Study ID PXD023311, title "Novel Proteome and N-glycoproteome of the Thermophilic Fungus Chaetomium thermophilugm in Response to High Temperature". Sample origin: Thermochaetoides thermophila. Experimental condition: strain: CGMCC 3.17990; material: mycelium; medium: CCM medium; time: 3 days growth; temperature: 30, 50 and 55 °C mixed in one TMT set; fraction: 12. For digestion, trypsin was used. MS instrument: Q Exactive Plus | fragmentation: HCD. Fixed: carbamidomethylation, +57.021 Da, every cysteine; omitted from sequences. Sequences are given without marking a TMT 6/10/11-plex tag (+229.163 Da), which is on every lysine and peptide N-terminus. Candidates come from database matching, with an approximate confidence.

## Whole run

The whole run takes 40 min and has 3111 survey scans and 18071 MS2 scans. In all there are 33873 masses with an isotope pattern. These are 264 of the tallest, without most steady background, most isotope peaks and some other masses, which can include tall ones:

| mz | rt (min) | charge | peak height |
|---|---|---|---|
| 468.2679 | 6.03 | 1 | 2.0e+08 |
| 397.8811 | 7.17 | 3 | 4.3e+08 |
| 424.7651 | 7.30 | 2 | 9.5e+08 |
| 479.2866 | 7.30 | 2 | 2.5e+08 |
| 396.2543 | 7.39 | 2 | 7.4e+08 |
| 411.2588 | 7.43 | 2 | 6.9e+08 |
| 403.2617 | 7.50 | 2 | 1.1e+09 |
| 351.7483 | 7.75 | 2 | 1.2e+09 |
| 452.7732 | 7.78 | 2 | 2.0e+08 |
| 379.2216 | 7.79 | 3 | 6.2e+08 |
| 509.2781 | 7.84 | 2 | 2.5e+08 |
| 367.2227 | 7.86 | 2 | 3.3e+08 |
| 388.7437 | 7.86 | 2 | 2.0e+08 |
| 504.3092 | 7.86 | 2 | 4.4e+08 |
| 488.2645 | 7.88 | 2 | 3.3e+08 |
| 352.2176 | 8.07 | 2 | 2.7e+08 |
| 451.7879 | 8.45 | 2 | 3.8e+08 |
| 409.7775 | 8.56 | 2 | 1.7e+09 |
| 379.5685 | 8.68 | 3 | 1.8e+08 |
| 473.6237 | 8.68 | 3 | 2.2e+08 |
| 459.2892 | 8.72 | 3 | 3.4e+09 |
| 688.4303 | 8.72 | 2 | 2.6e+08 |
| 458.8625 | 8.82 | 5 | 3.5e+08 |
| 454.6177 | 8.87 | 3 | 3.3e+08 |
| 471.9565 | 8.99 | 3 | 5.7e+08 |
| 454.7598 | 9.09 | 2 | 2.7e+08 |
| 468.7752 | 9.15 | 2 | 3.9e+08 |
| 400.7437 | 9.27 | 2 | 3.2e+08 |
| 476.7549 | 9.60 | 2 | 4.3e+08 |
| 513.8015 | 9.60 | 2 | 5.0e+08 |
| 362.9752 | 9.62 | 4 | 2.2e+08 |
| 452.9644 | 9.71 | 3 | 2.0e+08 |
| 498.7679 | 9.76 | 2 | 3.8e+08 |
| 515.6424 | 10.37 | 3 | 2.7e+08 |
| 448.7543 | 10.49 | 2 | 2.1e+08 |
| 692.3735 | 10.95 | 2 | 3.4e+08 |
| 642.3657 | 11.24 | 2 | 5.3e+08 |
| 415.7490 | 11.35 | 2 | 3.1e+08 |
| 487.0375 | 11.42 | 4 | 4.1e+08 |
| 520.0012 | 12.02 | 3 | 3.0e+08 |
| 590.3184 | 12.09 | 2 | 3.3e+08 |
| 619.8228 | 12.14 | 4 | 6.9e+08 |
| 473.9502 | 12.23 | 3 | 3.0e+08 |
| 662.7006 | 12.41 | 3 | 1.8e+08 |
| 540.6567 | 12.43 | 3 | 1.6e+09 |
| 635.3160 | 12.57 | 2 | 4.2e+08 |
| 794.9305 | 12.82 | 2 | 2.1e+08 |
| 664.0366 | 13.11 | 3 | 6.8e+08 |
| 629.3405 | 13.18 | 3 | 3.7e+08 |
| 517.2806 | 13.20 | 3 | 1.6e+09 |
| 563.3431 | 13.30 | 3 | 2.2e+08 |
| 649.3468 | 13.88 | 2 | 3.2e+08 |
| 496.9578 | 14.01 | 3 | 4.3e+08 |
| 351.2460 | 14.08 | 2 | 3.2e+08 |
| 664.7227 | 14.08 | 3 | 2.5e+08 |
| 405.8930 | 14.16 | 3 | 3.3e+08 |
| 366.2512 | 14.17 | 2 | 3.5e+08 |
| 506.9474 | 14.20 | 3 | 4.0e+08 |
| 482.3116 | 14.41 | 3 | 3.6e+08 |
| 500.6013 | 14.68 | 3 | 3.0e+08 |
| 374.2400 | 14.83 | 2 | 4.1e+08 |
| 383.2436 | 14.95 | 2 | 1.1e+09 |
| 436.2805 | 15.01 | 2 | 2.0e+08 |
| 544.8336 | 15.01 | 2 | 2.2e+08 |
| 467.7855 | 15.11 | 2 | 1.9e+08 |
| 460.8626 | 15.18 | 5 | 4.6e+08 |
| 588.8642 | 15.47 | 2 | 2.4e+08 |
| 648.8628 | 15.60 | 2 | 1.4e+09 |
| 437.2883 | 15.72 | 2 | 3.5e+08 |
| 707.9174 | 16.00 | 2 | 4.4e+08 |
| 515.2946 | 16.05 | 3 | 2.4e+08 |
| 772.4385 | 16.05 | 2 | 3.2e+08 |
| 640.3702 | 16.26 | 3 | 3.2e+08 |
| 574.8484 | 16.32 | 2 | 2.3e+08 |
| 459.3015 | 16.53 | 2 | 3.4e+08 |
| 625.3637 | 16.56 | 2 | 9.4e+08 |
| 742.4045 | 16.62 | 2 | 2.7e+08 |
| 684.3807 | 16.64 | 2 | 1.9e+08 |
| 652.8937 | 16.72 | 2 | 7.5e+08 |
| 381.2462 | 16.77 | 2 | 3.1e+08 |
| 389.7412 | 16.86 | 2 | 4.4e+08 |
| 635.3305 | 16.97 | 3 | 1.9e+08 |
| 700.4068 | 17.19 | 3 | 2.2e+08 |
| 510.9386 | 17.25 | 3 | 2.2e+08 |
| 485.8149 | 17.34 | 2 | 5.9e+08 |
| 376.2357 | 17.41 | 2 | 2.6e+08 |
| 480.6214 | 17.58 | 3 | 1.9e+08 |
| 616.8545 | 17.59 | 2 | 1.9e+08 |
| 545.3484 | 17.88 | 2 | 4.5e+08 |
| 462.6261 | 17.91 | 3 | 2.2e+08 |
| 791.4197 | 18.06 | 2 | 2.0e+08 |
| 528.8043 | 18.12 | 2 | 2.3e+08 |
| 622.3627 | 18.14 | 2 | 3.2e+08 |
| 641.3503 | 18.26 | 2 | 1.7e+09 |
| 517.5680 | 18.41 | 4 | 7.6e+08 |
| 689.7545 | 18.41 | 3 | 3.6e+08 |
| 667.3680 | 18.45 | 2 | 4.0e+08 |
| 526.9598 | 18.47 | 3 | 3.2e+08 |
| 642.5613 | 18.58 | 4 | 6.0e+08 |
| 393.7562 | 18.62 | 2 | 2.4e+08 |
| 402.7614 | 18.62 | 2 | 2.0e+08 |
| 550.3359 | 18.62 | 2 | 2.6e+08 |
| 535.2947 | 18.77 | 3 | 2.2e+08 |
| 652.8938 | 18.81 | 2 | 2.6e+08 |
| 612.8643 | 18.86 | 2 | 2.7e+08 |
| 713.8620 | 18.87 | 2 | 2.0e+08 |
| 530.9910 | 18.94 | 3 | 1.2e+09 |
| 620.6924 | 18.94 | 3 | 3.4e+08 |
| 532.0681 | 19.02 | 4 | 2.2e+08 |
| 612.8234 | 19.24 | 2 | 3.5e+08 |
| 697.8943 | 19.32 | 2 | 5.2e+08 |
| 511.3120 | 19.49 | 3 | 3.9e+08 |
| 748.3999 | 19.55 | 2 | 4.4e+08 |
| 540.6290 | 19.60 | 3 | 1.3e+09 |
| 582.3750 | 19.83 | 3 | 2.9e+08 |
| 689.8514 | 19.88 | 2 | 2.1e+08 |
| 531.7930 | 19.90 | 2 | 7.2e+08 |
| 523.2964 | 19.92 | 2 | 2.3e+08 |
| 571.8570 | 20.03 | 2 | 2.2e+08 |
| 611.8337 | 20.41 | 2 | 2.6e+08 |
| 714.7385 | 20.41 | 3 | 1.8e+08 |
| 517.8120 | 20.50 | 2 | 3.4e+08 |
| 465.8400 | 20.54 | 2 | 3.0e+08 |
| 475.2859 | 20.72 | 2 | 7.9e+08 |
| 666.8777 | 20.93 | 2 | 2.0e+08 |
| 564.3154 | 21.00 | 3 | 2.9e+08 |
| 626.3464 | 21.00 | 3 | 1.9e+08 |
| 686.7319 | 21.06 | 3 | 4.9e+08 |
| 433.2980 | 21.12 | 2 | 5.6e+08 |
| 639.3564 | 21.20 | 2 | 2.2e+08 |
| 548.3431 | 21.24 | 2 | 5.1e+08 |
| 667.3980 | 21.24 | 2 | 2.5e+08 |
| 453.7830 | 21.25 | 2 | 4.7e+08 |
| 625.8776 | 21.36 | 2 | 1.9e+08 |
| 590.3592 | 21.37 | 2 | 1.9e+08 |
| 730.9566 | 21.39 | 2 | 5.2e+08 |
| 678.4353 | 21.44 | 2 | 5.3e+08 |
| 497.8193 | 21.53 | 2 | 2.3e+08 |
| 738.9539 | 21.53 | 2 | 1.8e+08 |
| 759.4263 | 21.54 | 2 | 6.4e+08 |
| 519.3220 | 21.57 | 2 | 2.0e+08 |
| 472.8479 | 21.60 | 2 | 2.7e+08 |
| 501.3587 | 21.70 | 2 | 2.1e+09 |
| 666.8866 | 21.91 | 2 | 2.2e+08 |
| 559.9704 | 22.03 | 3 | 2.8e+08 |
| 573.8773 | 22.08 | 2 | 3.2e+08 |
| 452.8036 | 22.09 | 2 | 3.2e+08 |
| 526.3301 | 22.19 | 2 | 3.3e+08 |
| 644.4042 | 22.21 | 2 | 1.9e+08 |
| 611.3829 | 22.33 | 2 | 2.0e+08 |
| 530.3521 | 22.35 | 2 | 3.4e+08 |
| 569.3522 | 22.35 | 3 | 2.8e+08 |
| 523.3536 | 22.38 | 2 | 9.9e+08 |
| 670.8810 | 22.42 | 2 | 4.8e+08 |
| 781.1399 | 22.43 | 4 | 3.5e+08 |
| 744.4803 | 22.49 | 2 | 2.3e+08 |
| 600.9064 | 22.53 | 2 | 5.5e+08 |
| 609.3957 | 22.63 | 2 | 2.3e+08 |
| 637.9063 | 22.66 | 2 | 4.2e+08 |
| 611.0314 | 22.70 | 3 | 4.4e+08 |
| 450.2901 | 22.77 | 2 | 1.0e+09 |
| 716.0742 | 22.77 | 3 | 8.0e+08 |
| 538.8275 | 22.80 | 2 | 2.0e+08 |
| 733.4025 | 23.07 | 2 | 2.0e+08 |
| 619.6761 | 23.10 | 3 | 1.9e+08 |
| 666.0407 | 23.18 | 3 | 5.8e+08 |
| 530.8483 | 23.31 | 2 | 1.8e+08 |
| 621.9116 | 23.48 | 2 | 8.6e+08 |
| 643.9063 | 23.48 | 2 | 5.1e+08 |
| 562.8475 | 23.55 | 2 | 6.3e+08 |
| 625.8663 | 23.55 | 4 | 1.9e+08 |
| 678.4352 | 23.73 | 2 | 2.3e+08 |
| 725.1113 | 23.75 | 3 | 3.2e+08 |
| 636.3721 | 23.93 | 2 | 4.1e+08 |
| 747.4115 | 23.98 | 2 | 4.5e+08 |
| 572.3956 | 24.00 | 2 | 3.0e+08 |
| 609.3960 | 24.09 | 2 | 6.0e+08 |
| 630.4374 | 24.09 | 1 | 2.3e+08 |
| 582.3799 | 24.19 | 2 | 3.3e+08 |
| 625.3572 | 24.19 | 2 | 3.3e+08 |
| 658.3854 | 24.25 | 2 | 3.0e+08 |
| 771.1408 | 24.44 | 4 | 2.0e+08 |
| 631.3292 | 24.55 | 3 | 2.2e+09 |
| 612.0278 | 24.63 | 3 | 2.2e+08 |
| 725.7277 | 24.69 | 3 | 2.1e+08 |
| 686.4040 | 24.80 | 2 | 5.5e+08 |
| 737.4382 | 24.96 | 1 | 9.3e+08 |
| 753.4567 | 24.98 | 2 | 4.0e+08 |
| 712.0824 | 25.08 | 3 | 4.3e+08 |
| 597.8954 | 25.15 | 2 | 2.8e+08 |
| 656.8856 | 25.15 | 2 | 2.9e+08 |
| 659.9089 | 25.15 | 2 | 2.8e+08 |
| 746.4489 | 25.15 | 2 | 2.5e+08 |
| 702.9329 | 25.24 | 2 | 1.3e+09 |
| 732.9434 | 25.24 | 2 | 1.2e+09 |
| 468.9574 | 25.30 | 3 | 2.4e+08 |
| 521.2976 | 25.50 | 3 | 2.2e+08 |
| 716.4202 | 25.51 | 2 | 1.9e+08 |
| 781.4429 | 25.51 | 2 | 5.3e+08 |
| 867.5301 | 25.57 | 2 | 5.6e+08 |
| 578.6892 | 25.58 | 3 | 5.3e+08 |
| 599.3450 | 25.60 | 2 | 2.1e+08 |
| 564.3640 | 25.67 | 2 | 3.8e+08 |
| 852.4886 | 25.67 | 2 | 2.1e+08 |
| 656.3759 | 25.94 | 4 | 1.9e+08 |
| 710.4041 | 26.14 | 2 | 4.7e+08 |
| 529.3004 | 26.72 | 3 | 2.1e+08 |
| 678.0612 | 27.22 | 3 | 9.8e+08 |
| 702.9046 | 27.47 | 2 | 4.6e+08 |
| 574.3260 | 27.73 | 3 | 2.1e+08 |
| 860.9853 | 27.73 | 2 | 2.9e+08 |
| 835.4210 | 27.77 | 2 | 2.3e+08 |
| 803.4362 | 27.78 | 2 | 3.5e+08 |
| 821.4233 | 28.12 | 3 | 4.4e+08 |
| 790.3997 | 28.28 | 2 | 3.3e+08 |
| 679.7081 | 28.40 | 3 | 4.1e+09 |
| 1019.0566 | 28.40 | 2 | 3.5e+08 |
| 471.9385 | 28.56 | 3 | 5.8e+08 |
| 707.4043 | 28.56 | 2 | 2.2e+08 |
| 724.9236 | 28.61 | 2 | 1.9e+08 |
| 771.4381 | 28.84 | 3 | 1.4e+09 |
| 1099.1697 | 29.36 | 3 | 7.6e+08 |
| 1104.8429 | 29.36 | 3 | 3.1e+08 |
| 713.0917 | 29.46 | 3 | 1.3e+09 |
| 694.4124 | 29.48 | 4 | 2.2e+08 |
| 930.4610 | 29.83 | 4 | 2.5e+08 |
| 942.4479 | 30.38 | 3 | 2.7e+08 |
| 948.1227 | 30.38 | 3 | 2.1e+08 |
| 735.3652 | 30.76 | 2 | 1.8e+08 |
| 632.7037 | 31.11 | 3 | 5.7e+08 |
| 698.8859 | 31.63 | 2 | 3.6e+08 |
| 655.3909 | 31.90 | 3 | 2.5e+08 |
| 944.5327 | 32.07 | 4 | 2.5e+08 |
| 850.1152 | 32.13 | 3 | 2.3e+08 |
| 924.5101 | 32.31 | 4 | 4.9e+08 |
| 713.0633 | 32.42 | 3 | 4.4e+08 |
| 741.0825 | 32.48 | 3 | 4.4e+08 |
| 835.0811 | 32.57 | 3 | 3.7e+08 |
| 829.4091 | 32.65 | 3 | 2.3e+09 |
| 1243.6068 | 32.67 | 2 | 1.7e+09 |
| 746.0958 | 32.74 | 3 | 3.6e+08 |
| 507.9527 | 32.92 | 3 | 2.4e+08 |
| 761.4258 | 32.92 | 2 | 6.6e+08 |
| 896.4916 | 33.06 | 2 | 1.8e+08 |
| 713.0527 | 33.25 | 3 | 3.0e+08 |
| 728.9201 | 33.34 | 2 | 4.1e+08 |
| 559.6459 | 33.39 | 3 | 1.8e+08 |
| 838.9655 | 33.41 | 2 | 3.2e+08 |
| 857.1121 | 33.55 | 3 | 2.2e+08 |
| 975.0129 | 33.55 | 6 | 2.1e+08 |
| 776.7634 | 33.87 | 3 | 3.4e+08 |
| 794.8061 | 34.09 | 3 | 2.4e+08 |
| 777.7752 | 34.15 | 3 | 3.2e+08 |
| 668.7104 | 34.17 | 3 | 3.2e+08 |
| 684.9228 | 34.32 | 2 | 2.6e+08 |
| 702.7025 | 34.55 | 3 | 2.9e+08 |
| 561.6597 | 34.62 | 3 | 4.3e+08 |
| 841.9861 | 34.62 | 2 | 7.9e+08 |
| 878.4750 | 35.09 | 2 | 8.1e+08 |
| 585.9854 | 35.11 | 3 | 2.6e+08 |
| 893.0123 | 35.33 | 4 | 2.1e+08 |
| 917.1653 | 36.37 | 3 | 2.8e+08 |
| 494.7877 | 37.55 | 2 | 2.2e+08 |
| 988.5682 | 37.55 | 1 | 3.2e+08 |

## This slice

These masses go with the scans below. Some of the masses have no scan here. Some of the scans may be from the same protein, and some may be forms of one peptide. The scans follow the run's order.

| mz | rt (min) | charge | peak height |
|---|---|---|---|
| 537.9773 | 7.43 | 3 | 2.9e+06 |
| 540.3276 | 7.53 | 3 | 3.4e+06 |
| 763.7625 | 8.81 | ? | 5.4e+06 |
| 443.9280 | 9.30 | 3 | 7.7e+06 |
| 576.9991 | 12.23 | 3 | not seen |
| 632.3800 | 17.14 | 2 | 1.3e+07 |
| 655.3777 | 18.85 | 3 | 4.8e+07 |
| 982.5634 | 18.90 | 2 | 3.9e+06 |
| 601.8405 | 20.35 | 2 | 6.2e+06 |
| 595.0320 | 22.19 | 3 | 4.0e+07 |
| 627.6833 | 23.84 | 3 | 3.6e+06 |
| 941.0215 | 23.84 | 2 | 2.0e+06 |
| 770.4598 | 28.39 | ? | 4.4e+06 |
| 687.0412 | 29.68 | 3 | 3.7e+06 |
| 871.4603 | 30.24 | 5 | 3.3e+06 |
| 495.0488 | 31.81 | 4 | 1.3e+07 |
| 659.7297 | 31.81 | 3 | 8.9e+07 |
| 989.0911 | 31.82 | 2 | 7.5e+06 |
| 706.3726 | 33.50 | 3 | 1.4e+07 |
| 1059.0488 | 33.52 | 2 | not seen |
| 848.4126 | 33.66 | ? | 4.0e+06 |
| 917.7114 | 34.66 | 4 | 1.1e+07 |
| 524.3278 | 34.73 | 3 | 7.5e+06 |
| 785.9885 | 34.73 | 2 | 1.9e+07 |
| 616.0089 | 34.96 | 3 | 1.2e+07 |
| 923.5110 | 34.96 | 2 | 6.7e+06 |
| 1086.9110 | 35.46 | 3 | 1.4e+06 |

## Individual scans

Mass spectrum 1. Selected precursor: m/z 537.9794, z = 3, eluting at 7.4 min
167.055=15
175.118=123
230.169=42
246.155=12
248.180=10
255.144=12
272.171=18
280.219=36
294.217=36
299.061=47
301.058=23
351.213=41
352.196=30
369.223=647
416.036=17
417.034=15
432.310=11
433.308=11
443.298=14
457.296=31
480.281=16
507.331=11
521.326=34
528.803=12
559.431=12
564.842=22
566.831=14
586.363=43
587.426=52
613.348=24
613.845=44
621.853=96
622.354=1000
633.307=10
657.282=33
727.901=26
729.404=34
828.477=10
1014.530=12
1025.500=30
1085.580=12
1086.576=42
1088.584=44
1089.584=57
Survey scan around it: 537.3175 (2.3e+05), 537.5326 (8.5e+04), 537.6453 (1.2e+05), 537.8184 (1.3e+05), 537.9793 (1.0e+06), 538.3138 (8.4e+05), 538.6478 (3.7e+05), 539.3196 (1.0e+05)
Proposed peptides:
- KPTQQSDPPR (almost certain)
From: Methionine aminopeptidase 2 (CTHT_0063100, G0SEA9, Chaetomium thermophilum)
Peak identities: 622.354: b7^2, 369.223: y3, 175.118: y1, 587.426: b1, 613.845: b7-NH3^2, 230.169: intact tag, 351.213: y3-H2O, 294.217: b1^2, 521.326: b5^2, 657.282: internal PTQQSD, 457.296: b4^2, 1025.500: y9, 352.196: y3-NH3, 613.348: b7-H2O^2, 564.842: b6^2, 272.171: y2, 559.431: a1, 255.144: y2-NH3

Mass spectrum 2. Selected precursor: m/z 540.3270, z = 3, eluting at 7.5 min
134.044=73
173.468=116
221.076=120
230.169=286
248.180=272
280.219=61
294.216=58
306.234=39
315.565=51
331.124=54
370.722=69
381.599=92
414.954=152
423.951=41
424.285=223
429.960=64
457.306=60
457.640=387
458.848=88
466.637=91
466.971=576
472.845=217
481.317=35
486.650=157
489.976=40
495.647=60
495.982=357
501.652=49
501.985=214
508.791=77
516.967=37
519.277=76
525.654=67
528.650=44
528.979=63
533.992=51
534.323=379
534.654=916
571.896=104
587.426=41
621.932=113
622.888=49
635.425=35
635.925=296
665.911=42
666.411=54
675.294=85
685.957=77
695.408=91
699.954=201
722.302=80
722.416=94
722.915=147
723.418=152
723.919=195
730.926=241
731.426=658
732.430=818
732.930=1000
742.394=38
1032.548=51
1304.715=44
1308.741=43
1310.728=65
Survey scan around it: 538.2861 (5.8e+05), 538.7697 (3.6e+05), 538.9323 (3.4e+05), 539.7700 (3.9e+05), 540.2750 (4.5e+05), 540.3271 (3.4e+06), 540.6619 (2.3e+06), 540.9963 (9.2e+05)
Proposed peptides:
- KKPTQQSD (almost certain)
From: Methionine aminopeptidase 2 (CTHT_0063100, G0SEA9, Chaetomium thermophilum)
Peak identities: 534.654: precursor-NH3^3, 534.323: precursor-H2O^3, 635.925: b5^2, 230.169: intact tag, 472.845: b2^2, 699.954: b6^2, 221.076: y2, 571.896: b4^2, 675.294: y6, 134.044: y1, 294.216: b1^2, 331.124: y3-H2O, 1032.548: y7, 587.426: b1

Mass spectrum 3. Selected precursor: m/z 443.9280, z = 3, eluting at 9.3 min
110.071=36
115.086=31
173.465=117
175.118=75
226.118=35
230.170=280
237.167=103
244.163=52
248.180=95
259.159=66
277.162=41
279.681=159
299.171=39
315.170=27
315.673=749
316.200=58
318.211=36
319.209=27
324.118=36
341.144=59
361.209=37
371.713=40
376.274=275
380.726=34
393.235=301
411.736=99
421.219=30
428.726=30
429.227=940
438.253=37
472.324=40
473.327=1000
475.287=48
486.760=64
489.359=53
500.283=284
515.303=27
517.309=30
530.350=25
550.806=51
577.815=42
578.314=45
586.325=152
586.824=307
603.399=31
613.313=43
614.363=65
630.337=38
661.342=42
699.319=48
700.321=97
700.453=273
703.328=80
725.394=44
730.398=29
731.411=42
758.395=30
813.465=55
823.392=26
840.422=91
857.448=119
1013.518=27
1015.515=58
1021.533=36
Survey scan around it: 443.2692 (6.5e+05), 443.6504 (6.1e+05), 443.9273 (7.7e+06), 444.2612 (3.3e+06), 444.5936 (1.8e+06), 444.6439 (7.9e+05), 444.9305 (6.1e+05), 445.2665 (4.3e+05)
Proposed peptides:
- MRPQDPK (almost certain)
From: hydroxyacylglutathione hydrolase (CTHT_0066070, G0SGE8, Chaetomium thermophilum)
Peak identities: 473.327: y2, 429.227: b5^2, 500.283: b2-NH3, 230.170: intact tag, 376.274: y1, 857.448: b5, 237.167: y2^2, 840.422: b5-NH3, 259.159: b2^2, 614.363: b3, 341.144: internal PQD, 813.465: y5, 725.394: b4-NH3, 371.713: b4^2, 299.171: b3-NH3^2, 361.209: b1, 438.253: precursor-NH3^3, 226.118: internal PQ, 517.309: b2

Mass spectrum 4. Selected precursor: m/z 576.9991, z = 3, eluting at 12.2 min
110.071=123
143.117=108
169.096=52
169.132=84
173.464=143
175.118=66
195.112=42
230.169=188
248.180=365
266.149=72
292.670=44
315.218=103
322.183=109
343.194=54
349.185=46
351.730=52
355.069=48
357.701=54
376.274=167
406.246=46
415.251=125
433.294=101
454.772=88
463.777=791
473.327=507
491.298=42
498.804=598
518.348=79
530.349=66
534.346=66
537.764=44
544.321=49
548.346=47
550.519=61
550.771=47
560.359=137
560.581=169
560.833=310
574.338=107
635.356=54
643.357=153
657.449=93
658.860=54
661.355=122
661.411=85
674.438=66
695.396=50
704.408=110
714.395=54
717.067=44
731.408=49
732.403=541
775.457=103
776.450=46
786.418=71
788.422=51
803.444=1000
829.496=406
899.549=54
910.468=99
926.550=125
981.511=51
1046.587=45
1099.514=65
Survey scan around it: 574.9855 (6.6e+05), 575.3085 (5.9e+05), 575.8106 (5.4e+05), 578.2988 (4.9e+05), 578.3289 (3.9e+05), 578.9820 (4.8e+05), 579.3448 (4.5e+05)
Proposed peptides:
- TGSVSAAPPATSPK (almost certain)
From: C2H2-type domain-containing protein (CTHT_0053900, G0SBK5, Chaetomium thermophilum)
Peak identities: 803.444: b7, 463.777: y7^2, 732.403: b6, 473.327: y2, 829.496: y6, 230.169: intact tag, 376.274: y1, 643.357: b5-H2O, 560.359: y3, 415.251: y6^2, 926.550: y7, 704.408: a6, 574.338: b4, 454.772: y7-H2O^2, 661.411: y4, 266.149: internal APP, 714.395: b6-H2O, 169.096: internal AP, 406.246: y6-H2O^2, 195.112: internal PP

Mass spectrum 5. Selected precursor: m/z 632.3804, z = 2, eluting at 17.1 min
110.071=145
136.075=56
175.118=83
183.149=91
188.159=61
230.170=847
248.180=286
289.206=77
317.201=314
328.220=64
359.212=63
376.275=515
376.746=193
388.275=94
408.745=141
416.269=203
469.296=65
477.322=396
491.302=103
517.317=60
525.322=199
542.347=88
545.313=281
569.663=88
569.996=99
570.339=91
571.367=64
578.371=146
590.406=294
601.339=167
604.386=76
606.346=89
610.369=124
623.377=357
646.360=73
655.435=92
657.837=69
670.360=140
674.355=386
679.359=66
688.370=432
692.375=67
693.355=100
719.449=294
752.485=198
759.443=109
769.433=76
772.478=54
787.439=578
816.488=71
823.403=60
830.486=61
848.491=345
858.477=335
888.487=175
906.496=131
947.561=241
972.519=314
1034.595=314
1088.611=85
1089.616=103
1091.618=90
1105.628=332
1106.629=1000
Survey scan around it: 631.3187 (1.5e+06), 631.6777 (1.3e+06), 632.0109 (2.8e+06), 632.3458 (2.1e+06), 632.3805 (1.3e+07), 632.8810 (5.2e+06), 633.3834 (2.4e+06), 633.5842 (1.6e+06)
Proposed peptides:
- SVEELTK (almost certain)
From: Ubiquitin carboxyl-terminal hydrolase-like protein (CTHT_0026420, G0S6J3, Chaetomium thermophilum)
Peak identities: 230.170: intact tag, 787.439: b5, 376.275: y1, 477.322: y2, 674.355: b4, 623.377: precursor-H2O^2, 848.491: y5, 317.201: b1, 719.449: y4, 590.406: y3, 545.313: b3, 947.561: y6, 416.269: b2, 888.487: b6, 759.443: a5, 388.275: a2, 289.206: a1, 769.433: b5-H2O, 646.360: a4, 830.486: y5-H2O, 517.317: a3

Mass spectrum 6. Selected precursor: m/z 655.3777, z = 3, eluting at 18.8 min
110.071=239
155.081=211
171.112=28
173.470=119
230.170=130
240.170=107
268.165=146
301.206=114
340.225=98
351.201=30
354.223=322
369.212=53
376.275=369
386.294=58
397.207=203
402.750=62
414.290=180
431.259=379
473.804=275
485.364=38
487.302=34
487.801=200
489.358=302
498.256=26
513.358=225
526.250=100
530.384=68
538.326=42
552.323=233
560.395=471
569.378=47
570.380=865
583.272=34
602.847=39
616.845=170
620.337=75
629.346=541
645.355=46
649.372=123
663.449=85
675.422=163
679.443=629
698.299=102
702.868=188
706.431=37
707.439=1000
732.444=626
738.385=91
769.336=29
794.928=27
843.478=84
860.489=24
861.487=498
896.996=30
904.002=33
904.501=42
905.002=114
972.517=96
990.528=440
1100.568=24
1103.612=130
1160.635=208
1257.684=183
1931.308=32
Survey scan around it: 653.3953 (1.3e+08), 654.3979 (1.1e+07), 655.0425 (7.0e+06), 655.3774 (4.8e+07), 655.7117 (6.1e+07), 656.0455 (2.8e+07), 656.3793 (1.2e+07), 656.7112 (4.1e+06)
Proposed peptides:
- ALVGHPGLEEGDALK (almost certain)
From: Methionine aminopeptidase 2 (CTHT_0063100, G0SEA9, Chaetomium thermophilum)
Peak identities: 707.439: b5, 570.380: b4, 679.443: a5, 732.444: y5, 629.346: y10^2, 861.487: y6, 560.395: y3, 990.528: y7, 431.259: b7^2, 376.275: y1, 354.223: b5^2, 489.358: y2, 110.071: H immonium, 552.323: b9^2, 513.358: b3, 155.081: internal PG, 1160.635: y9, 397.207: internal PGLE, 487.801: b8^2, 702.868: b12^2, 1257.684: y10, 414.290: b2, 616.845: b10^2, 675.422: y4, 268.165: internal PGL, 1103.612: y8, 230.170: intact tag, 649.372: precursor-H2O^3, 301.206: b1, 526.250: internal PGLEE, 972.517: y7-H2O, 738.385: b13^2, 843.478: y6-H2O, 620.337: y10-H2O^2, 402.750: b6^2, 386.294: a2, 645.355: b11^2, 485.364: a3, 583.272: internal PGLEEG, 171.112: internal GL, 794.928: b14^2

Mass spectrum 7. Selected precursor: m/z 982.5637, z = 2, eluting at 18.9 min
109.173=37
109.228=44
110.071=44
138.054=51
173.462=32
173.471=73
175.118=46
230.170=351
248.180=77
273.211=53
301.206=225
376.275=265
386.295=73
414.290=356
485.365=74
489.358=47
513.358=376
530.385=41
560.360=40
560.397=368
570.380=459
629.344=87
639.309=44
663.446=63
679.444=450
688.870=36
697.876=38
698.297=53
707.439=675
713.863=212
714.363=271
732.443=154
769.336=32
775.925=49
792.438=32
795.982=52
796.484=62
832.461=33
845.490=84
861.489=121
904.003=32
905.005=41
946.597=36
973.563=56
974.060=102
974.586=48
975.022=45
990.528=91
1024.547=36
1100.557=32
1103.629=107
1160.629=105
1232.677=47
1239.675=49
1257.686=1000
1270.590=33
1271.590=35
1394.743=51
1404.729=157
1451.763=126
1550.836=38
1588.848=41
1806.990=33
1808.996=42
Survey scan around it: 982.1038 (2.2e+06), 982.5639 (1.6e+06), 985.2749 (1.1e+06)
The same neutral mass as scan 6, in a different charge state and at about the same time. Shared peaks include scan 6's y2, y3, y5, y6, y7, y9, y10 and y10^2.
Proposed peptides:
- ALVGHPGLEEGDALK (almost certain)
From: Methionine aminopeptidase 2 (CTHT_0063100, G0SEA9, Chaetomium thermophilum)
Peak identities: 1257.686: y10, 707.439: b5, 570.380: b4, 679.444: a5, 513.358: b3, 560.397: y3, 414.290: b2, 230.170: intact tag, 376.275: y1, 301.206: b1, 1404.729: b12, 732.443: y5, 1451.763: y12, 861.489: y6, 1103.629: b9, 1160.629: y9, 974.060: precursor-H2O^2 iso1, 990.528: y7, 629.344: y10^2, 485.365: a3, 386.295: a2, 973.563: precursor-H2O^2, 273.211: a1, 1394.743: y11, 775.925: y13^2, 1239.675: y10-H2O, 489.358: y2, 1232.677: b10, 110.071: H immonium, 1588.848: b14, 1550.836: y13, 697.876: y11^2, 688.870: y11-H2O^2, 832.461: y14^2

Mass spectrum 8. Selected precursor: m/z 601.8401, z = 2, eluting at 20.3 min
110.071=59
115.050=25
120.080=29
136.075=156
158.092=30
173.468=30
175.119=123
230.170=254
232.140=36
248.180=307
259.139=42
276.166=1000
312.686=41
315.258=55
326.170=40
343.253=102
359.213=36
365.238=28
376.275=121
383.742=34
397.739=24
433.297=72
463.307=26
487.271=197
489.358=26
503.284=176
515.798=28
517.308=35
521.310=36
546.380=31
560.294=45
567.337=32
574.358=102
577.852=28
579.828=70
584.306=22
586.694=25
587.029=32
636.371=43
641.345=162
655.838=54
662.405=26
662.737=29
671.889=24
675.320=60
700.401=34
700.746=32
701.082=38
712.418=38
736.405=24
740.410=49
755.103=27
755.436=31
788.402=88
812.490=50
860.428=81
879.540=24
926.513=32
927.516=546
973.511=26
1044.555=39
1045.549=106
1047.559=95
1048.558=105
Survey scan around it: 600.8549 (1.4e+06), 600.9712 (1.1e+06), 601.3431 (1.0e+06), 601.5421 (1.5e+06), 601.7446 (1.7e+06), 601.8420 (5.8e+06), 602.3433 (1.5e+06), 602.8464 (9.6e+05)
Proposed peptides:
- ICVPIDTR (about even)
From: DNA primase (CTHT_0016590, G0S2A9, Chaetomium thermophilum), if the peptide is right
Peak identities: 276.166: y2, 927.516: b6, 230.170: intact tag, 503.284: b2, 175.119: y1, 574.358: a3, 343.253: b1, 860.428: y7, 315.258: a1, 812.490: b5, 259.139: y2-NH3, 326.170: internal PID, 700.401: y6, 158.092: y1-NH3, 584.306: y5-NH3

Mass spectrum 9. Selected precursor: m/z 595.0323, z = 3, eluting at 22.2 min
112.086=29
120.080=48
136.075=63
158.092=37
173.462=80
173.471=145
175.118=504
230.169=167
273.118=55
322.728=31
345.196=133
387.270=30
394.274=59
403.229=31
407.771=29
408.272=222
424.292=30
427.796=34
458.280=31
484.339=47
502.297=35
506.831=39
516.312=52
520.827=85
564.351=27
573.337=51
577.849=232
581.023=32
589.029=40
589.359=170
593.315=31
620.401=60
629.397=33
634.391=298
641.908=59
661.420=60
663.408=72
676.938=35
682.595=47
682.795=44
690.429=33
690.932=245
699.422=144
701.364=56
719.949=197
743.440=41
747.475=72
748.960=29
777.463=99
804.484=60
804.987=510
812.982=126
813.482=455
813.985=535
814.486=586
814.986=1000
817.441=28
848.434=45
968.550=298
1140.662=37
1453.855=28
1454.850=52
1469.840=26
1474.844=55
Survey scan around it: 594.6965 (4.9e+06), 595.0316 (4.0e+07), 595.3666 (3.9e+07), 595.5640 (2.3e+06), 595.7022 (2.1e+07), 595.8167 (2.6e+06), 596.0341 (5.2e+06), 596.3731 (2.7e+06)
Proposed peptides:
- DLKPQNLLIDR (almost certain)
From: Cyclin-dependent kinase 1 (CTHT_0041820, G0SAC8, Chaetomium thermophilum)
Peak identities: 804.987: b10^2, 175.118: y1, 634.391: b7^2, 968.550: y8, 690.932: b8^2, 577.849: b6^2, 408.272: b3^2, 719.949: y10^2, 589.359: precursor-NH3^3, 230.169: intact tag, 345.196: b1, 520.827: b5^2, 747.475: b9^2, 663.408: y9^2, 273.118: y2-NH3, 516.312: y4, 743.440: y6, 589.029: precursor-H2O^3, 158.092: y1-NH3, 629.397: y5, 403.229: y3, 458.280: b2, 112.086: R-NH3 immonium
Further peaks fit a co-eluting peptide: GKPLIISDDVIR/3 at m/z 595.37, with 387.270: y3, 502.297: y4, 817.441: y7, 1140.662: y10

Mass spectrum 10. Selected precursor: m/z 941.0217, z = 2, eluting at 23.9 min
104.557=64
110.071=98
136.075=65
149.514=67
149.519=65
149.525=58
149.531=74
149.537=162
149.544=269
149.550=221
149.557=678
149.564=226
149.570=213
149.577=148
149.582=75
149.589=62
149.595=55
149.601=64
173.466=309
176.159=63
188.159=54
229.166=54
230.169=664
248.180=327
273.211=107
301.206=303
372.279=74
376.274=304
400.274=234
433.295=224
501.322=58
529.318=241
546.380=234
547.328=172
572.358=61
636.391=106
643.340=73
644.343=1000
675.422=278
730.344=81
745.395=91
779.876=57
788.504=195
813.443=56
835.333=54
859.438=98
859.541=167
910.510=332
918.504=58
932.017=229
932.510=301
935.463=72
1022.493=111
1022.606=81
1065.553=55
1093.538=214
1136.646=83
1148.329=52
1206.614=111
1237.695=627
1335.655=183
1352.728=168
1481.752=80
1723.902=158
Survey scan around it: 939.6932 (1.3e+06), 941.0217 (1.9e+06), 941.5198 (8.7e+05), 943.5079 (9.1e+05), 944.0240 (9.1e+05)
Proposed peptides:
- AVEN(deam)TNYAIELGK (almost certain)
From: Fimbrin (CTHT_0045270, G0S9B9, Chaetomium thermophilum)
Peak identities: 644.343: b4, 230.169: intact tag, 1237.695: y9, 376.274: y1, 301.206: b1, 932.510: precursor-NH3^2, 675.422: y4, 529.318: b3, 400.274: b2, 546.380: y3, 932.017: precursor-H2O^2, 433.295: y2, 1093.538: b8, 788.504: y5, 1335.655: b10, 1352.728: y10, 859.541: y6, 1022.493: b7, 1206.614: b9, 273.211: a1, 859.438: b6, 745.395: b5, 1136.646: y8, 1022.606: y7, 1481.752: y11, 372.279: a2, 136.075: Y immonium, 501.322: a3

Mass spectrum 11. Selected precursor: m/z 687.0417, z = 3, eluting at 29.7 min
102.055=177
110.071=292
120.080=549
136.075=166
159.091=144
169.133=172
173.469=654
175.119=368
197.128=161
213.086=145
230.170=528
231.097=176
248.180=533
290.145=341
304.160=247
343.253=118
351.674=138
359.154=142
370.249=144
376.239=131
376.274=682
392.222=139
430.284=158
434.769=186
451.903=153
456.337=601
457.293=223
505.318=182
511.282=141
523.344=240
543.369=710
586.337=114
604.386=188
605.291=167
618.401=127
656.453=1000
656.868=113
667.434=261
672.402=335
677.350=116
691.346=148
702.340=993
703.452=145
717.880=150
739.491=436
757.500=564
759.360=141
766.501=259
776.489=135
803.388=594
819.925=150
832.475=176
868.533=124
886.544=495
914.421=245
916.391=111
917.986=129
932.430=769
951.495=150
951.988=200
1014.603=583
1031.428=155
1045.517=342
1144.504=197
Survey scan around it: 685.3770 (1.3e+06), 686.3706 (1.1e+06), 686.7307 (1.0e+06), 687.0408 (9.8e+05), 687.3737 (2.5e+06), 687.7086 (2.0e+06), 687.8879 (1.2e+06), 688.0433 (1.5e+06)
Proposed peptides:
- VTLITEQLETPSLDDR (almost certain)
From: Ubiquitin carboxyl-terminal hydrolase-like protein (CTHT_0026420, G0S6J3, Chaetomium thermophilum)
Peak identities: 656.453: b4, 702.340: y6, 932.430: y8, 543.369: b3, 803.388: y7, 1014.603: b7, 757.500: b5, 230.170: intact tag, 886.544: b6, 739.491: b5-H2O, 175.119: y1, 1045.517: y9, 290.145: y2, 914.421: y8-H2O, 102.055: E immonium, 231.097: internal TE, 605.291: y5, 430.284: b2, 213.086: internal TE-H2O, 359.154: internal TEQ, 351.674: y6^2, 868.533: b6-H2O

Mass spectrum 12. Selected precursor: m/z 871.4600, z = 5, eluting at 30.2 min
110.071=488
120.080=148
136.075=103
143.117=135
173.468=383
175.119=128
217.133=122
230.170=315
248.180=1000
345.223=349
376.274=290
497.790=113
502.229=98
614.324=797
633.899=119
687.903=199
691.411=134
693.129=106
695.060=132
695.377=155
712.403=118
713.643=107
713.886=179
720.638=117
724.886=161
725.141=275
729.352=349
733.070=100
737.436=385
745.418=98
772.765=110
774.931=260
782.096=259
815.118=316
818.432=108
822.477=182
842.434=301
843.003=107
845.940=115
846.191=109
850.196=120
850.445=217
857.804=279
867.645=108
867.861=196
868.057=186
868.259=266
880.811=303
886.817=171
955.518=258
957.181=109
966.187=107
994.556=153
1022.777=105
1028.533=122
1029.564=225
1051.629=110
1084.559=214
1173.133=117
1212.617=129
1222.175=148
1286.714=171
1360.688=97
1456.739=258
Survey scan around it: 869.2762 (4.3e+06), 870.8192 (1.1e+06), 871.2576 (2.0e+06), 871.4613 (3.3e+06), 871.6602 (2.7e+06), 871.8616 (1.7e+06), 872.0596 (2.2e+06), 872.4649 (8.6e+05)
Proposed peptides:
- VKNLSDELGVHLTTDNFVQSHTPFQELLDGPDGLR as its M+3 isotope (more likely than not)
- VKNLSDELGVHLTTDN(deam)FVQSHTPFQELLDGPDGLR as its M+2 isotope (less likely)
- VKN(deam)LSDELGVHLTTDNFVQSHTPFQELLDGPDGLR as its M+2 isotope (less likely)
From: Uncharacterized protein (CTHT_0014160, G0S1M7, Chaetomium thermophilum)
Peak identities, taking the likeliest candidate: 614.324: y6, 110.071: H immonium, 345.223: y3, 729.352: y7, 230.170: intact tag, 842.434: y8, 955.518: y9, 1456.739: y13, 1084.559: y10, 120.080: F immonium, 1212.617: y11, 175.119: y1, 502.229: internal PFQE

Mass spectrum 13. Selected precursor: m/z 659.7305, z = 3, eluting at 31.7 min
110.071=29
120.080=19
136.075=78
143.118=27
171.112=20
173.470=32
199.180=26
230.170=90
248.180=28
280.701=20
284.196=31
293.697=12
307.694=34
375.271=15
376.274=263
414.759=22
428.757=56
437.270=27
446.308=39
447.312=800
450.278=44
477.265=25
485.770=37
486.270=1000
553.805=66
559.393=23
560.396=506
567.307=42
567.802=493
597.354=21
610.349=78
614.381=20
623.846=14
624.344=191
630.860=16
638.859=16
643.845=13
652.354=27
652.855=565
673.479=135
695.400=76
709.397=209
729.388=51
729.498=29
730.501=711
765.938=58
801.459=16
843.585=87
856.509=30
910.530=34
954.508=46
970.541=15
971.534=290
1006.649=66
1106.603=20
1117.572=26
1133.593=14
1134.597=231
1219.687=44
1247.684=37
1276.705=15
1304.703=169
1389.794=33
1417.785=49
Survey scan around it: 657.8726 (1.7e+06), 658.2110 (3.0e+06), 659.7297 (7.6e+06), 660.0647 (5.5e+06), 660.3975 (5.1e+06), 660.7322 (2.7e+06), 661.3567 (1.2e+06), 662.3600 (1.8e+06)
Proposed peptides:
- RVELEDYIGLIAK (almost certain)
From: Fimbrin (CTHT_0045270, G0S9B9, Chaetomium thermophilum)
Peak identities: 486.270: b6^2, 447.312: y2, 730.501: y5, 652.855: b9^2, 560.396: y3, 567.802: b7^2, 971.534: b6, 376.274: y1, 1134.597: b7, 709.397: b10^2, 624.344: b8^2, 1304.703: b9, 673.479: y4, 230.170: intact tag, 843.585: y6, 136.075: Y immonium, 1006.649: y7, 765.938: b11^2, 428.757: b5^2, 1417.785: b10, 954.508: b6-NH3, 1219.687: a8, 1247.684: b8, 307.694: b3^2, 1389.794: a10, 284.196: internal IGL, 856.509: b5, 143.118: internal IG-CO, 1117.572: b7-NH3, 477.265: b6-H2O^2, 597.354: b3-NH3, 1106.603: a7, 171.112: internal IG, 280.701: y3^2, 614.381: b3, 801.459: b12^2, 1276.705: a9, 643.845: b9-H2O^2

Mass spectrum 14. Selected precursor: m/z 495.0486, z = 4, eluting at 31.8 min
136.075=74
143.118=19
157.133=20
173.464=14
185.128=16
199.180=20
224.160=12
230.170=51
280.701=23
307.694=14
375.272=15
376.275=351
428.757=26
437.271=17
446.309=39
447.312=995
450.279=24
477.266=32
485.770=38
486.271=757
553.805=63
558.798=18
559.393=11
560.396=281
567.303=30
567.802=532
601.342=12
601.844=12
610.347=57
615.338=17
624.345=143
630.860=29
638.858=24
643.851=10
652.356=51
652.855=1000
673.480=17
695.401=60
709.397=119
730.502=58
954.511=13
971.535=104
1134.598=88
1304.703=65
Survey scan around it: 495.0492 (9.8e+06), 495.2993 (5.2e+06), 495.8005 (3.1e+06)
Same neutral mass as scan 13, at another charge and at about the same time. The peaks in common include that scan's b9^2, b10^2, y1, y2, y3, y3^2, y4 and y5.
Proposed peptides:
- RVELEDYIGLIAK (almost certain)
From: Fimbrin (CTHT_0045270, G0S9B9, Chaetomium thermophilum)
Peak identities: 652.855: b9^2, 447.312: y2, 486.271: b6^2, 567.802: b7^2, 376.275: y1, 560.396: y3, 624.345: b8^2, 709.397: b10^2, 971.535: b6, 1134.598: b7, 136.075: Y immonium, 1304.703: b9, 730.502: y5, 230.170: intact tag, 477.266: b6-H2O^2, 428.757: b5^2, 280.701: y3^2, 157.133: internal IA-CO, 558.798: b7-H2O^2, 615.338: b8-H2O^2, 673.480: y4, 185.128: internal IA, 307.694: b3^2, 954.511: b6-NH3, 224.160: y2^2, 643.851: b9-H2O^2

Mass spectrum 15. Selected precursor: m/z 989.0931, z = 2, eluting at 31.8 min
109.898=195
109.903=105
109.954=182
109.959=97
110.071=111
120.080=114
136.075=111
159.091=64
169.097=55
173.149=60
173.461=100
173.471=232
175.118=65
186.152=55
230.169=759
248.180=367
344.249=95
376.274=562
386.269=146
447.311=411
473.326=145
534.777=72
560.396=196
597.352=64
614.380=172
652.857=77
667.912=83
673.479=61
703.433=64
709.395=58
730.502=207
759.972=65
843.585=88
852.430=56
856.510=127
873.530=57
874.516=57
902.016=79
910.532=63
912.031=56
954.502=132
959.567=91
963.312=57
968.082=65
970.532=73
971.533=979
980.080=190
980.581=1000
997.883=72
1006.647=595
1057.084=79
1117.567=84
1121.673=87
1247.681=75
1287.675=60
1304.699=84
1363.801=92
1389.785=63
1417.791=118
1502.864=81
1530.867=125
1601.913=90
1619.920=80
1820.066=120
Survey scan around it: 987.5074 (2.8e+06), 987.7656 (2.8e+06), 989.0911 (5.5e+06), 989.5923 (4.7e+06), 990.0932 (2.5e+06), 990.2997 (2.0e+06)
Same neutral mass as scan 13, at another charge and at about the same time. The peaks in common include scan 13's b10^2, y1, y2, y3, y4, y5, y6 and y7.
Proposed peptides:
- RVELEDYIGLIAK (almost certain)
From: Fimbrin (CTHT_0045270, G0S9B9, Chaetomium thermophilum)
Peak identities: 980.581: precursor-NH3^2, 971.533: b6, 230.169: intact tag, 1006.647: y7, 376.274: y1, 447.311: y2, 730.502: y5, 560.396: y3, 980.080: precursor-H2O^2, 614.380: b3, 386.269: b1, 954.502: b6-NH3, 856.510: b5, 1530.867: b11, 1417.791: b10, 136.075: Y immonium, 1363.801: y10, 1601.913: b12, 843.585: y6, 1121.673: y8, 1304.699: b9, 1117.567: b7-NH3, 1502.864: a11, 652.857: b9^2, 1247.681: b8, 597.352: b3-NH3, 1389.785: a10, 673.479: y4, 1287.675: b9-NH3, 709.395: b10^2

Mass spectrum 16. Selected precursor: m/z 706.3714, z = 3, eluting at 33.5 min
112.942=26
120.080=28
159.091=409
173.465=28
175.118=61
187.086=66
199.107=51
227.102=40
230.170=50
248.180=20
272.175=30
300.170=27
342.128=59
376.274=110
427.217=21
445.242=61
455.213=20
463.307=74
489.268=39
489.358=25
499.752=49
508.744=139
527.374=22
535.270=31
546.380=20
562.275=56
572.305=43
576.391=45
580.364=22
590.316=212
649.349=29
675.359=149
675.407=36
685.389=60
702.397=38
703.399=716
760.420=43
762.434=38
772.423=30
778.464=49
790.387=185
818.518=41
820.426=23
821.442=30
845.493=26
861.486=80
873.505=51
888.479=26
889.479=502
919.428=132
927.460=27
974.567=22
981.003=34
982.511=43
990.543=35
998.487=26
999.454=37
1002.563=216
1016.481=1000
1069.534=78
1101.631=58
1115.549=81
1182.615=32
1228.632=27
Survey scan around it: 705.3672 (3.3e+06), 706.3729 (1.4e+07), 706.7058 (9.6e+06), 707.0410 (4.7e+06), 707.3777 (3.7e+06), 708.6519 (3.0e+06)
Proposed peptides:
- MGATIWLVPEDICQVR (almost certain)
From: Fimbrin (CTHT_0045270, G0S9B9, Chaetomium thermophilum)
Peak identities: 1016.481: y8, 703.399: b5, 889.479: b6, 159.091: W immonium, 1002.563: b7, 590.316: b4, 790.387: y6, 675.359: y5, 508.744: y8^2, 919.428: y7, 1115.549: y9, 861.486: a6, 175.118: y1, 685.389: b5-H2O, 342.128: internal PED, 1101.631: b8, 562.275: y4, 199.107: internal PE-CO, 230.170: intact tag, 572.305: b4-H2O, 227.102: internal PE, 489.268: b3, 999.454: y8-NH3, 675.407: a5, 272.175: internal IW-CO, 300.170: internal IW, 1228.632: y10, 974.567: a7, 455.213: internal PEDI

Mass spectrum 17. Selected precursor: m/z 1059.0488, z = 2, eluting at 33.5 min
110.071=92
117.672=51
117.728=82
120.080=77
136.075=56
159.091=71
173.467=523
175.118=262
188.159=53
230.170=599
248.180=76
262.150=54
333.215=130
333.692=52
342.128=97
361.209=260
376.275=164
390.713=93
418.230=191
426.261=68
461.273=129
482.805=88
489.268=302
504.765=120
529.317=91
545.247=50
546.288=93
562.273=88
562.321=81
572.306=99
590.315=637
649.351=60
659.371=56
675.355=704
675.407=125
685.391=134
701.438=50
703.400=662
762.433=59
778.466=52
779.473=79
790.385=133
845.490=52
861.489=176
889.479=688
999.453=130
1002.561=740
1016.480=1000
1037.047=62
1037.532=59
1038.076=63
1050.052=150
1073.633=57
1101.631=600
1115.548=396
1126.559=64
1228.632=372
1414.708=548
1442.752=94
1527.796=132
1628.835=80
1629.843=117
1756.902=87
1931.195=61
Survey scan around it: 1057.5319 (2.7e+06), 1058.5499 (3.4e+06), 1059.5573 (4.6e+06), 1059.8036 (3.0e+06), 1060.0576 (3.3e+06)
The same neutral mass as scan 16, at another charge and at about the same time. The peaks in common include that scan's b8, y1, y4, y5, y6, y8, y9 and y10.
Proposed peptides:
- MGATIWLVPEDICQVR (highly likely)
From: Fimbrin (CTHT_0045270, G0S9B9, Chaetomium thermophilum)
Peak identities: 1016.480: y8, 1002.561: b7, 675.355: y5, 889.479: b6, 703.400: b5, 590.315: b4, 1101.631: b8, 230.170: intact tag, 1414.708: y11, 1115.548: y9, 1228.632: y10, 489.268: b3, 175.118: y1, 361.209: b1, 418.230: b2, 861.489: a6, 1050.052: precursor-H2O^2, 685.391: b5-H2O, 790.385: y6, 1527.796: y12, 999.453: y8-NH3, 333.215: a1, 461.273: a3, 675.407: a5, 1629.843: y13 iso1, 572.306: b4-H2O, 342.128: internal PED, 1442.752: b11, 562.273: y4, 1756.902: y15, 562.321: a4, 1628.835: y13, 159.091: W immonium, 1073.633: a8, 545.247: y4-NH3

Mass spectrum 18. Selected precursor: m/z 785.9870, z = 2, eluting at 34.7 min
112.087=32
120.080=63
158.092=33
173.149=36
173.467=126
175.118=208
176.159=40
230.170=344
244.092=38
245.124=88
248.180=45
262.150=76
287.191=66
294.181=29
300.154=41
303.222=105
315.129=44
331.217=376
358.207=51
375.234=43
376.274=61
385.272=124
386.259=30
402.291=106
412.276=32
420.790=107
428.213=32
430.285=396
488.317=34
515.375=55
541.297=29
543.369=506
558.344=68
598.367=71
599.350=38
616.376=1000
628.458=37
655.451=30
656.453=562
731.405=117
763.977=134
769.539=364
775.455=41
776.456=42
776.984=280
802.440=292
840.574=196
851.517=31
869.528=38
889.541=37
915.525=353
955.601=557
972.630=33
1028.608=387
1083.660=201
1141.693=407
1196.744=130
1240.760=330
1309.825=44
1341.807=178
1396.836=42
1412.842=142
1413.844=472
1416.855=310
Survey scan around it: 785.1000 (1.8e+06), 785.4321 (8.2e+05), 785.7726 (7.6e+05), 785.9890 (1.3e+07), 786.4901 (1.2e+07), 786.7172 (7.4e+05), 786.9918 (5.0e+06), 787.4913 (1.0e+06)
Proposed peptides:
- TVLLLADQLISR (almost certain)
From: non-specific serine/threonine protein kinase (CTHT_0007940, G0RZX2, Chaetomium thermophilum)
Peak identities: 616.376: y5, 656.453: b4, 955.601: b7, 543.369: b3, 1141.693: y10, 430.285: b2, 1028.608: y9, 331.217: b1, 769.539: b5, 915.525: y8, 230.170: intact tag, 1240.760: y11, 802.440: y7, 776.984: precursor-H2O^2, 175.118: y1, 1083.660: b8, 840.574: b6, 1196.744: b9, 731.405: y6, 402.291: a2, 303.222: a1, 245.124: y2-NH3, 262.150: y2, 598.367: y5-H2O, 515.375: a3, 358.207: y3-NH3, 1309.825: b10, 315.129: internal ADQ, 375.234: y3, 300.154: internal LAD, 599.350: y5-NH3, 244.092: internal DQ, 628.458: a4, 488.317: y4, 158.092: y1-NH3, 428.213: internal LADQ, 112.087: R-NH3 immonium, 412.276: b2-H2O

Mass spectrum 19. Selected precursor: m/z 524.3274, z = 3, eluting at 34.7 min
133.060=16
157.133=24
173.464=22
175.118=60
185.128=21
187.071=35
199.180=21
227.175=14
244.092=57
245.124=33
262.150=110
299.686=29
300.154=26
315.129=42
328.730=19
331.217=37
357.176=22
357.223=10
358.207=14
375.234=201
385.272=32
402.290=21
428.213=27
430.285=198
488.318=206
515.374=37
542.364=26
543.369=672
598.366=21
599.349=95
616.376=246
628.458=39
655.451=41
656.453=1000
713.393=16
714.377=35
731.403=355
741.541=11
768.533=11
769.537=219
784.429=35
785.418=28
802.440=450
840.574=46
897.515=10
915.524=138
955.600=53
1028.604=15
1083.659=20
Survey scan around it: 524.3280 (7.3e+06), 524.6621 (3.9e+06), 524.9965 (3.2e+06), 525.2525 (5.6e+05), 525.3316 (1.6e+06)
The same neutral mass as scan 18, in a different charge state and at about the same time. Shared peaks include scan 18's y2, y3, y4, y5, y6, y7, y8 and y9.
Proposed peptides:
- TVLLLADQLISR (almost certain)
From: non-specific serine/threonine protein kinase (CTHT_0007940, G0RZX2, Chaetomium thermophilum)
Peak identities: 656.453: b4, 543.369: b3, 802.440: y7, 731.403: y6, 616.376: y5, 769.537: b5, 488.318: y4, 375.234: y3, 430.285: b2, 915.524: y8, 262.150: y2, 599.349: y5-NH3, 175.118: y1, 244.092: internal DQ, 955.600: b7, 840.574: b6, 315.129: internal ADQ, 628.458: a4, 331.217: b1, 515.374: a3, 714.377: y6-NH3, 784.429: y7-H2O, 187.071: internal AD, 245.124: y2-NH3, 299.686: y5-H2O^2, 785.418: y7-NH3, 428.213: internal LADQ, 300.154: internal LAD, 157.133: internal LA-CO, 357.176: internal DQL, 185.128: internal LA, 199.180: internal LL-CO, 598.366: y5-H2O, 402.290: a2, 1083.659: b8, 713.393: y6-H2O, 1028.604: y9, 227.175: internal LL, 358.207: y3-NH3, 741.541: a5, 897.515: y8-H2O, 357.223: y3-H2O

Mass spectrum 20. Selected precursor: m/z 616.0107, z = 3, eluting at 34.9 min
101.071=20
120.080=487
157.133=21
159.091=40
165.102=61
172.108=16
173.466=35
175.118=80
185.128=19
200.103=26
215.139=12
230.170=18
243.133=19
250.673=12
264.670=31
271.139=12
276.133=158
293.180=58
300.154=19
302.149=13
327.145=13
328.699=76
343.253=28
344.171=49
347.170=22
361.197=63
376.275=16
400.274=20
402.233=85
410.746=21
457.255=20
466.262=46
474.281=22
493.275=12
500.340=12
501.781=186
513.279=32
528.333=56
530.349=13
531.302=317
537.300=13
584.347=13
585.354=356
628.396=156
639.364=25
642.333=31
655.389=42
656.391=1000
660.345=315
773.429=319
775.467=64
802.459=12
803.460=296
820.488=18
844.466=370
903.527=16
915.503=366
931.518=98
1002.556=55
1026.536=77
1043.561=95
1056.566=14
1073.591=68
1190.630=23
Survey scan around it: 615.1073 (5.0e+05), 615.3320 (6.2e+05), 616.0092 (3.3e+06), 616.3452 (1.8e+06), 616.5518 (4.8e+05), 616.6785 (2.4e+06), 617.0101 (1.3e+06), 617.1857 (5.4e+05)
Proposed peptides:
- LGQGAFQAALEGLWR (almost certain)
From: Uncharacterized protein (CTHT_0014160, G0S1M7, Chaetomium thermophilum)
Peak identities: 656.391: b5, 120.080: F immonium, 844.466: y7, 915.503: y8, 585.354: b4, 773.429: y6, 531.302: y4, 660.345: y5, 803.460: b6, 276.133: internal FQ, 628.396: a5, 931.518: b7, 1043.561: y9, 175.118: y1, 1026.536: y9-NH3, 1073.591: b9, 775.467: a6, 361.197: y2, 528.333: b3, 1002.556: b8, 344.171: y2-NH3, 159.091: W immonium, 513.279: y9-H2O^2, 642.333: y5-H2O, 343.253: b1, 200.103: internal QA, 639.364: b5-NH3, 1190.630: y10, 474.281: y3, 347.170: internal AFQ, 157.133: internal AL-CO, 101.071: Q immonium, 457.255: y3-NH3, 400.274: b2, 300.154: internal LEG, 243.133: internal LE, 185.128: internal AL, 230.170: intact tag, 172.108: internal QA-CO, 903.527: a7, 1056.566: b9-NH3, 271.139: internal QAA, 500.340: a3, 215.139: internal LE-CO

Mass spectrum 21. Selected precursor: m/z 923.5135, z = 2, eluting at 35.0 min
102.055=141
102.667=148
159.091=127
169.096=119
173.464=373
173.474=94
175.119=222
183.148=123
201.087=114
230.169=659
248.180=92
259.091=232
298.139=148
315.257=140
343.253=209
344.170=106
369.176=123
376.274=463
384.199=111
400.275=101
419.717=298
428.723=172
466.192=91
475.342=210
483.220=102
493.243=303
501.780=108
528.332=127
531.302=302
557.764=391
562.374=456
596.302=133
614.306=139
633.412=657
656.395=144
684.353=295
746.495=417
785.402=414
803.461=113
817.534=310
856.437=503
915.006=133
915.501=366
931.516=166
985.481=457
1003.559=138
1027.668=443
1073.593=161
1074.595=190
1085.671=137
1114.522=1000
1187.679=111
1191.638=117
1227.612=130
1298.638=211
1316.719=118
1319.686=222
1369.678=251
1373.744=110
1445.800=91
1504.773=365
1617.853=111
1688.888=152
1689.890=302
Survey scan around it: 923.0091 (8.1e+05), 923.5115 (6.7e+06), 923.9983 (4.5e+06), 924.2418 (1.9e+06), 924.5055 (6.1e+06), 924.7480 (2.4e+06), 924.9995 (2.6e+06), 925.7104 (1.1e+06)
The same neutral mass as scan 20, in a different charge state and at about the same time. The peaks in common include that scan's b3, b5, b6, b7, b9, y1, y4 and y8.
Proposed peptides:
- LGQGAFQAALEGLWR (almost certain)
From: Uncharacterized protein (CTHT_0014160, G0S1M7, Chaetomium thermophilum)
Peak identities: 230.169: intact tag, 915.501: y8, 531.302: y4, 175.119: y1, 343.253: b1, 1074.595: b9 iso1, 931.516: b7, 1073.593: b9, 656.395: b5, 102.055: E immonium, 315.257: a1, 159.091: W immonium, 528.332: b3, 803.461: b6, 344.170: y2-NH3, 400.275: b2

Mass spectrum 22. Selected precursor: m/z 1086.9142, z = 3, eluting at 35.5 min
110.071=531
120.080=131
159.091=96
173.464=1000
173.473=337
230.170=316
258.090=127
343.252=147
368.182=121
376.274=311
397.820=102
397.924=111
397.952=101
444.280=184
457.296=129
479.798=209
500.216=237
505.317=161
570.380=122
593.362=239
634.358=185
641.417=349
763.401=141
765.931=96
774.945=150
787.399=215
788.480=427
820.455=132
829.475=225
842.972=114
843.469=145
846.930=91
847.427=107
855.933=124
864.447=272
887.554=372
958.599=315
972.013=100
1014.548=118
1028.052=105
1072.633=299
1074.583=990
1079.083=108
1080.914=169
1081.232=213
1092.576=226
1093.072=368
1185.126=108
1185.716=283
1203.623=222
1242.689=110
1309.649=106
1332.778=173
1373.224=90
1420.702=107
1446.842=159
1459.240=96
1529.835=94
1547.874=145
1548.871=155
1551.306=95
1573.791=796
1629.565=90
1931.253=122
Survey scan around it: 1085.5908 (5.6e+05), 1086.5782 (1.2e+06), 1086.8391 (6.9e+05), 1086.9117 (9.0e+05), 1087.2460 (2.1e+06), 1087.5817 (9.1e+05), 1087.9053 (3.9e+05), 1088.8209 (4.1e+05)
Proposed peptides:
- LNLAFVANLFNTHPCLEPITEEEK as its M+1 isotope (almost certain)
From: Fimbrin (CTHT_0045270, G0S9B9, Chaetomium thermophilum)
Peak identities: 1074.583: y7, 1573.791: y11, 110.071: H immonium, 788.480: b5, 887.554: b6, 1093.072: b17^2 iso1, 641.417: b4, 230.170: intact tag, 958.599: b7, 376.274: y1, 1072.633: b8, 1185.716: b9, 864.447: y5, 500.216: internal PCLE, 1092.576: b17^2, 1203.623: y8, 787.399: y11^2, 634.358: y3, 1332.778: b10, 505.317: y2, 1548.871: b12 iso1, 343.252: b1, 1547.874: b12, 843.469: b13^2 iso1, 763.401: y4, 120.080: F immonium, 457.296: b2, 258.090: internal PC, 855.933: y12^2, 570.380: b3, 842.972: b13^2, 847.427: y5-NH3, 1028.052: b16^2, 846.930: y12-H2O^2

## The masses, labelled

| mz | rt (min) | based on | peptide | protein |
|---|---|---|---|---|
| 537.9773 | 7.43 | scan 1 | KPTQQSDPPR | Methionine aminopeptidase 2 (G0SEA9) |
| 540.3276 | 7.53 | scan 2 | KKPTQQSD | Methionine aminopeptidase 2 (G0SEA9) |
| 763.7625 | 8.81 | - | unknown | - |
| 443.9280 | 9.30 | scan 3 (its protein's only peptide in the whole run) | MRPQDPK | hydroxyacylglutathione hydrolase (G0SGE8) (rests on one peptide) |
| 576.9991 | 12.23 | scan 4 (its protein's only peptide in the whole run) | TGSVSAAPPATSPK | C2H2-type domain-containing protein (G0SBK5) (rests on one peptide) |
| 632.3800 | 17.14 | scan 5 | SVEELTK | Ubiquitin carboxyl-terminal hydrolase-like protein (G0S6J3) |
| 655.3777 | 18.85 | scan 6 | ALVGHPGLEEGDALK | Methionine aminopeptidase 2 (G0SEA9) |
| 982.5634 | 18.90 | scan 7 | ALVGHPGLEEGDALK | Methionine aminopeptidase 2 (G0SEA9) |
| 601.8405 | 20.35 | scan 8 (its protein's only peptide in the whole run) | ICVPIDTR (uncertain) | DNA primase (G0S2A9), if the peptide is right (rests on one peptide) |
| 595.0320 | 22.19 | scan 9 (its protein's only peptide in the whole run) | DLKPQNLLIDR | Cyclin-dependent kinase 1 (G0SAC8) (rests on one peptide) |
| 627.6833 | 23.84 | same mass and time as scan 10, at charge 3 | AVEN(deam)TNYAIELGK | Fimbrin (G0S9B9) |
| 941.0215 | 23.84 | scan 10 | AVEN(deam)TNYAIELGK | Fimbrin (G0S9B9) |
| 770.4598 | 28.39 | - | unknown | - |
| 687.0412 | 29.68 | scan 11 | VTLITEQLETPSLDDR | Ubiquitin carboxyl-terminal hydrolase-like protein (G0S6J3) |
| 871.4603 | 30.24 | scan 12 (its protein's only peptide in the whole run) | VKNLSDELGVHLTTDNFVQSHTPFQELLDGPDGLR as its M+3 isotope (uncertain) | Uncharacterized protein (G0S1M7) (rests on one peptide) |
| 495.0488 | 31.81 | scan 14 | RVELEDYIGLIAK | Fimbrin (G0S9B9) |
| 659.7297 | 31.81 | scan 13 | RVELEDYIGLIAK | Fimbrin (G0S9B9) |
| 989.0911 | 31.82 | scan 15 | RVELEDYIGLIAK | Fimbrin (G0S9B9) |
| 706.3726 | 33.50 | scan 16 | MGATIWLVPEDICQVR | Fimbrin (G0S9B9) |
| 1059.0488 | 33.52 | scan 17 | MGATIWLVPEDICQVR | Fimbrin (G0S9B9) |
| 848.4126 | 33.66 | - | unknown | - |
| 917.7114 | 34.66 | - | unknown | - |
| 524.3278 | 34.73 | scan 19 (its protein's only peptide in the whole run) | TVLLLADQLISR | non-specific serine/threonine protein kinase (G0RZX2) (rests on one peptide) |
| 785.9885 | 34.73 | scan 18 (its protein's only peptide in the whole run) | TVLLLADQLISR | non-specific serine/threonine protein kinase (G0RZX2) (rests on one peptide) |
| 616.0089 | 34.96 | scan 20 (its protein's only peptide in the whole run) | LGQGAFQAALEGLWR | Uncharacterized protein (G0S1M7) (rests on one peptide) |
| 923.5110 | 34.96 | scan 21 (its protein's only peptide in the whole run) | LGQGAFQAALEGLWR | Uncharacterized protein (G0S1M7) (rests on one peptide) |
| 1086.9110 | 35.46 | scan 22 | LNLAFVANLFNTHPCLEPITEEEK as its M+1 isotope | Fimbrin (G0S9B9) |

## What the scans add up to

- Scans 1, 2, 6 and 7: 3 peptides of Methionine aminopeptidase 2 (CTHT_0063100, G0SEA9, Chaetomium thermophilum). These scans cover residues 72-82 and 166-180 of its 444 residues.
- Scans 5 and 11: 2 peptides of Ubiquitin carboxyl-terminal hydrolase-like protein (CTHT_0026420, G0S6J3, Chaetomium thermophilum). These scans cover residues 26-41 and 1782-1788 of its 2887 residues.
- Scans 10, 13, 14, 15, 16, 17 and 22: 4 peptides of Fimbrin (CTHT_0045270, G0S9B9, Chaetomium thermophilum). These scans cover residues 72-84, 379-402, 477-489 and 615-630 of its 651 residues.
- Scans 12, 20 and 21: 2 peptides of Uncharacterized protein (CTHT_0014160, G0S1M7, Chaetomium thermophilum). These scans cover residues 59-93 and 247-261 of its 399 residues.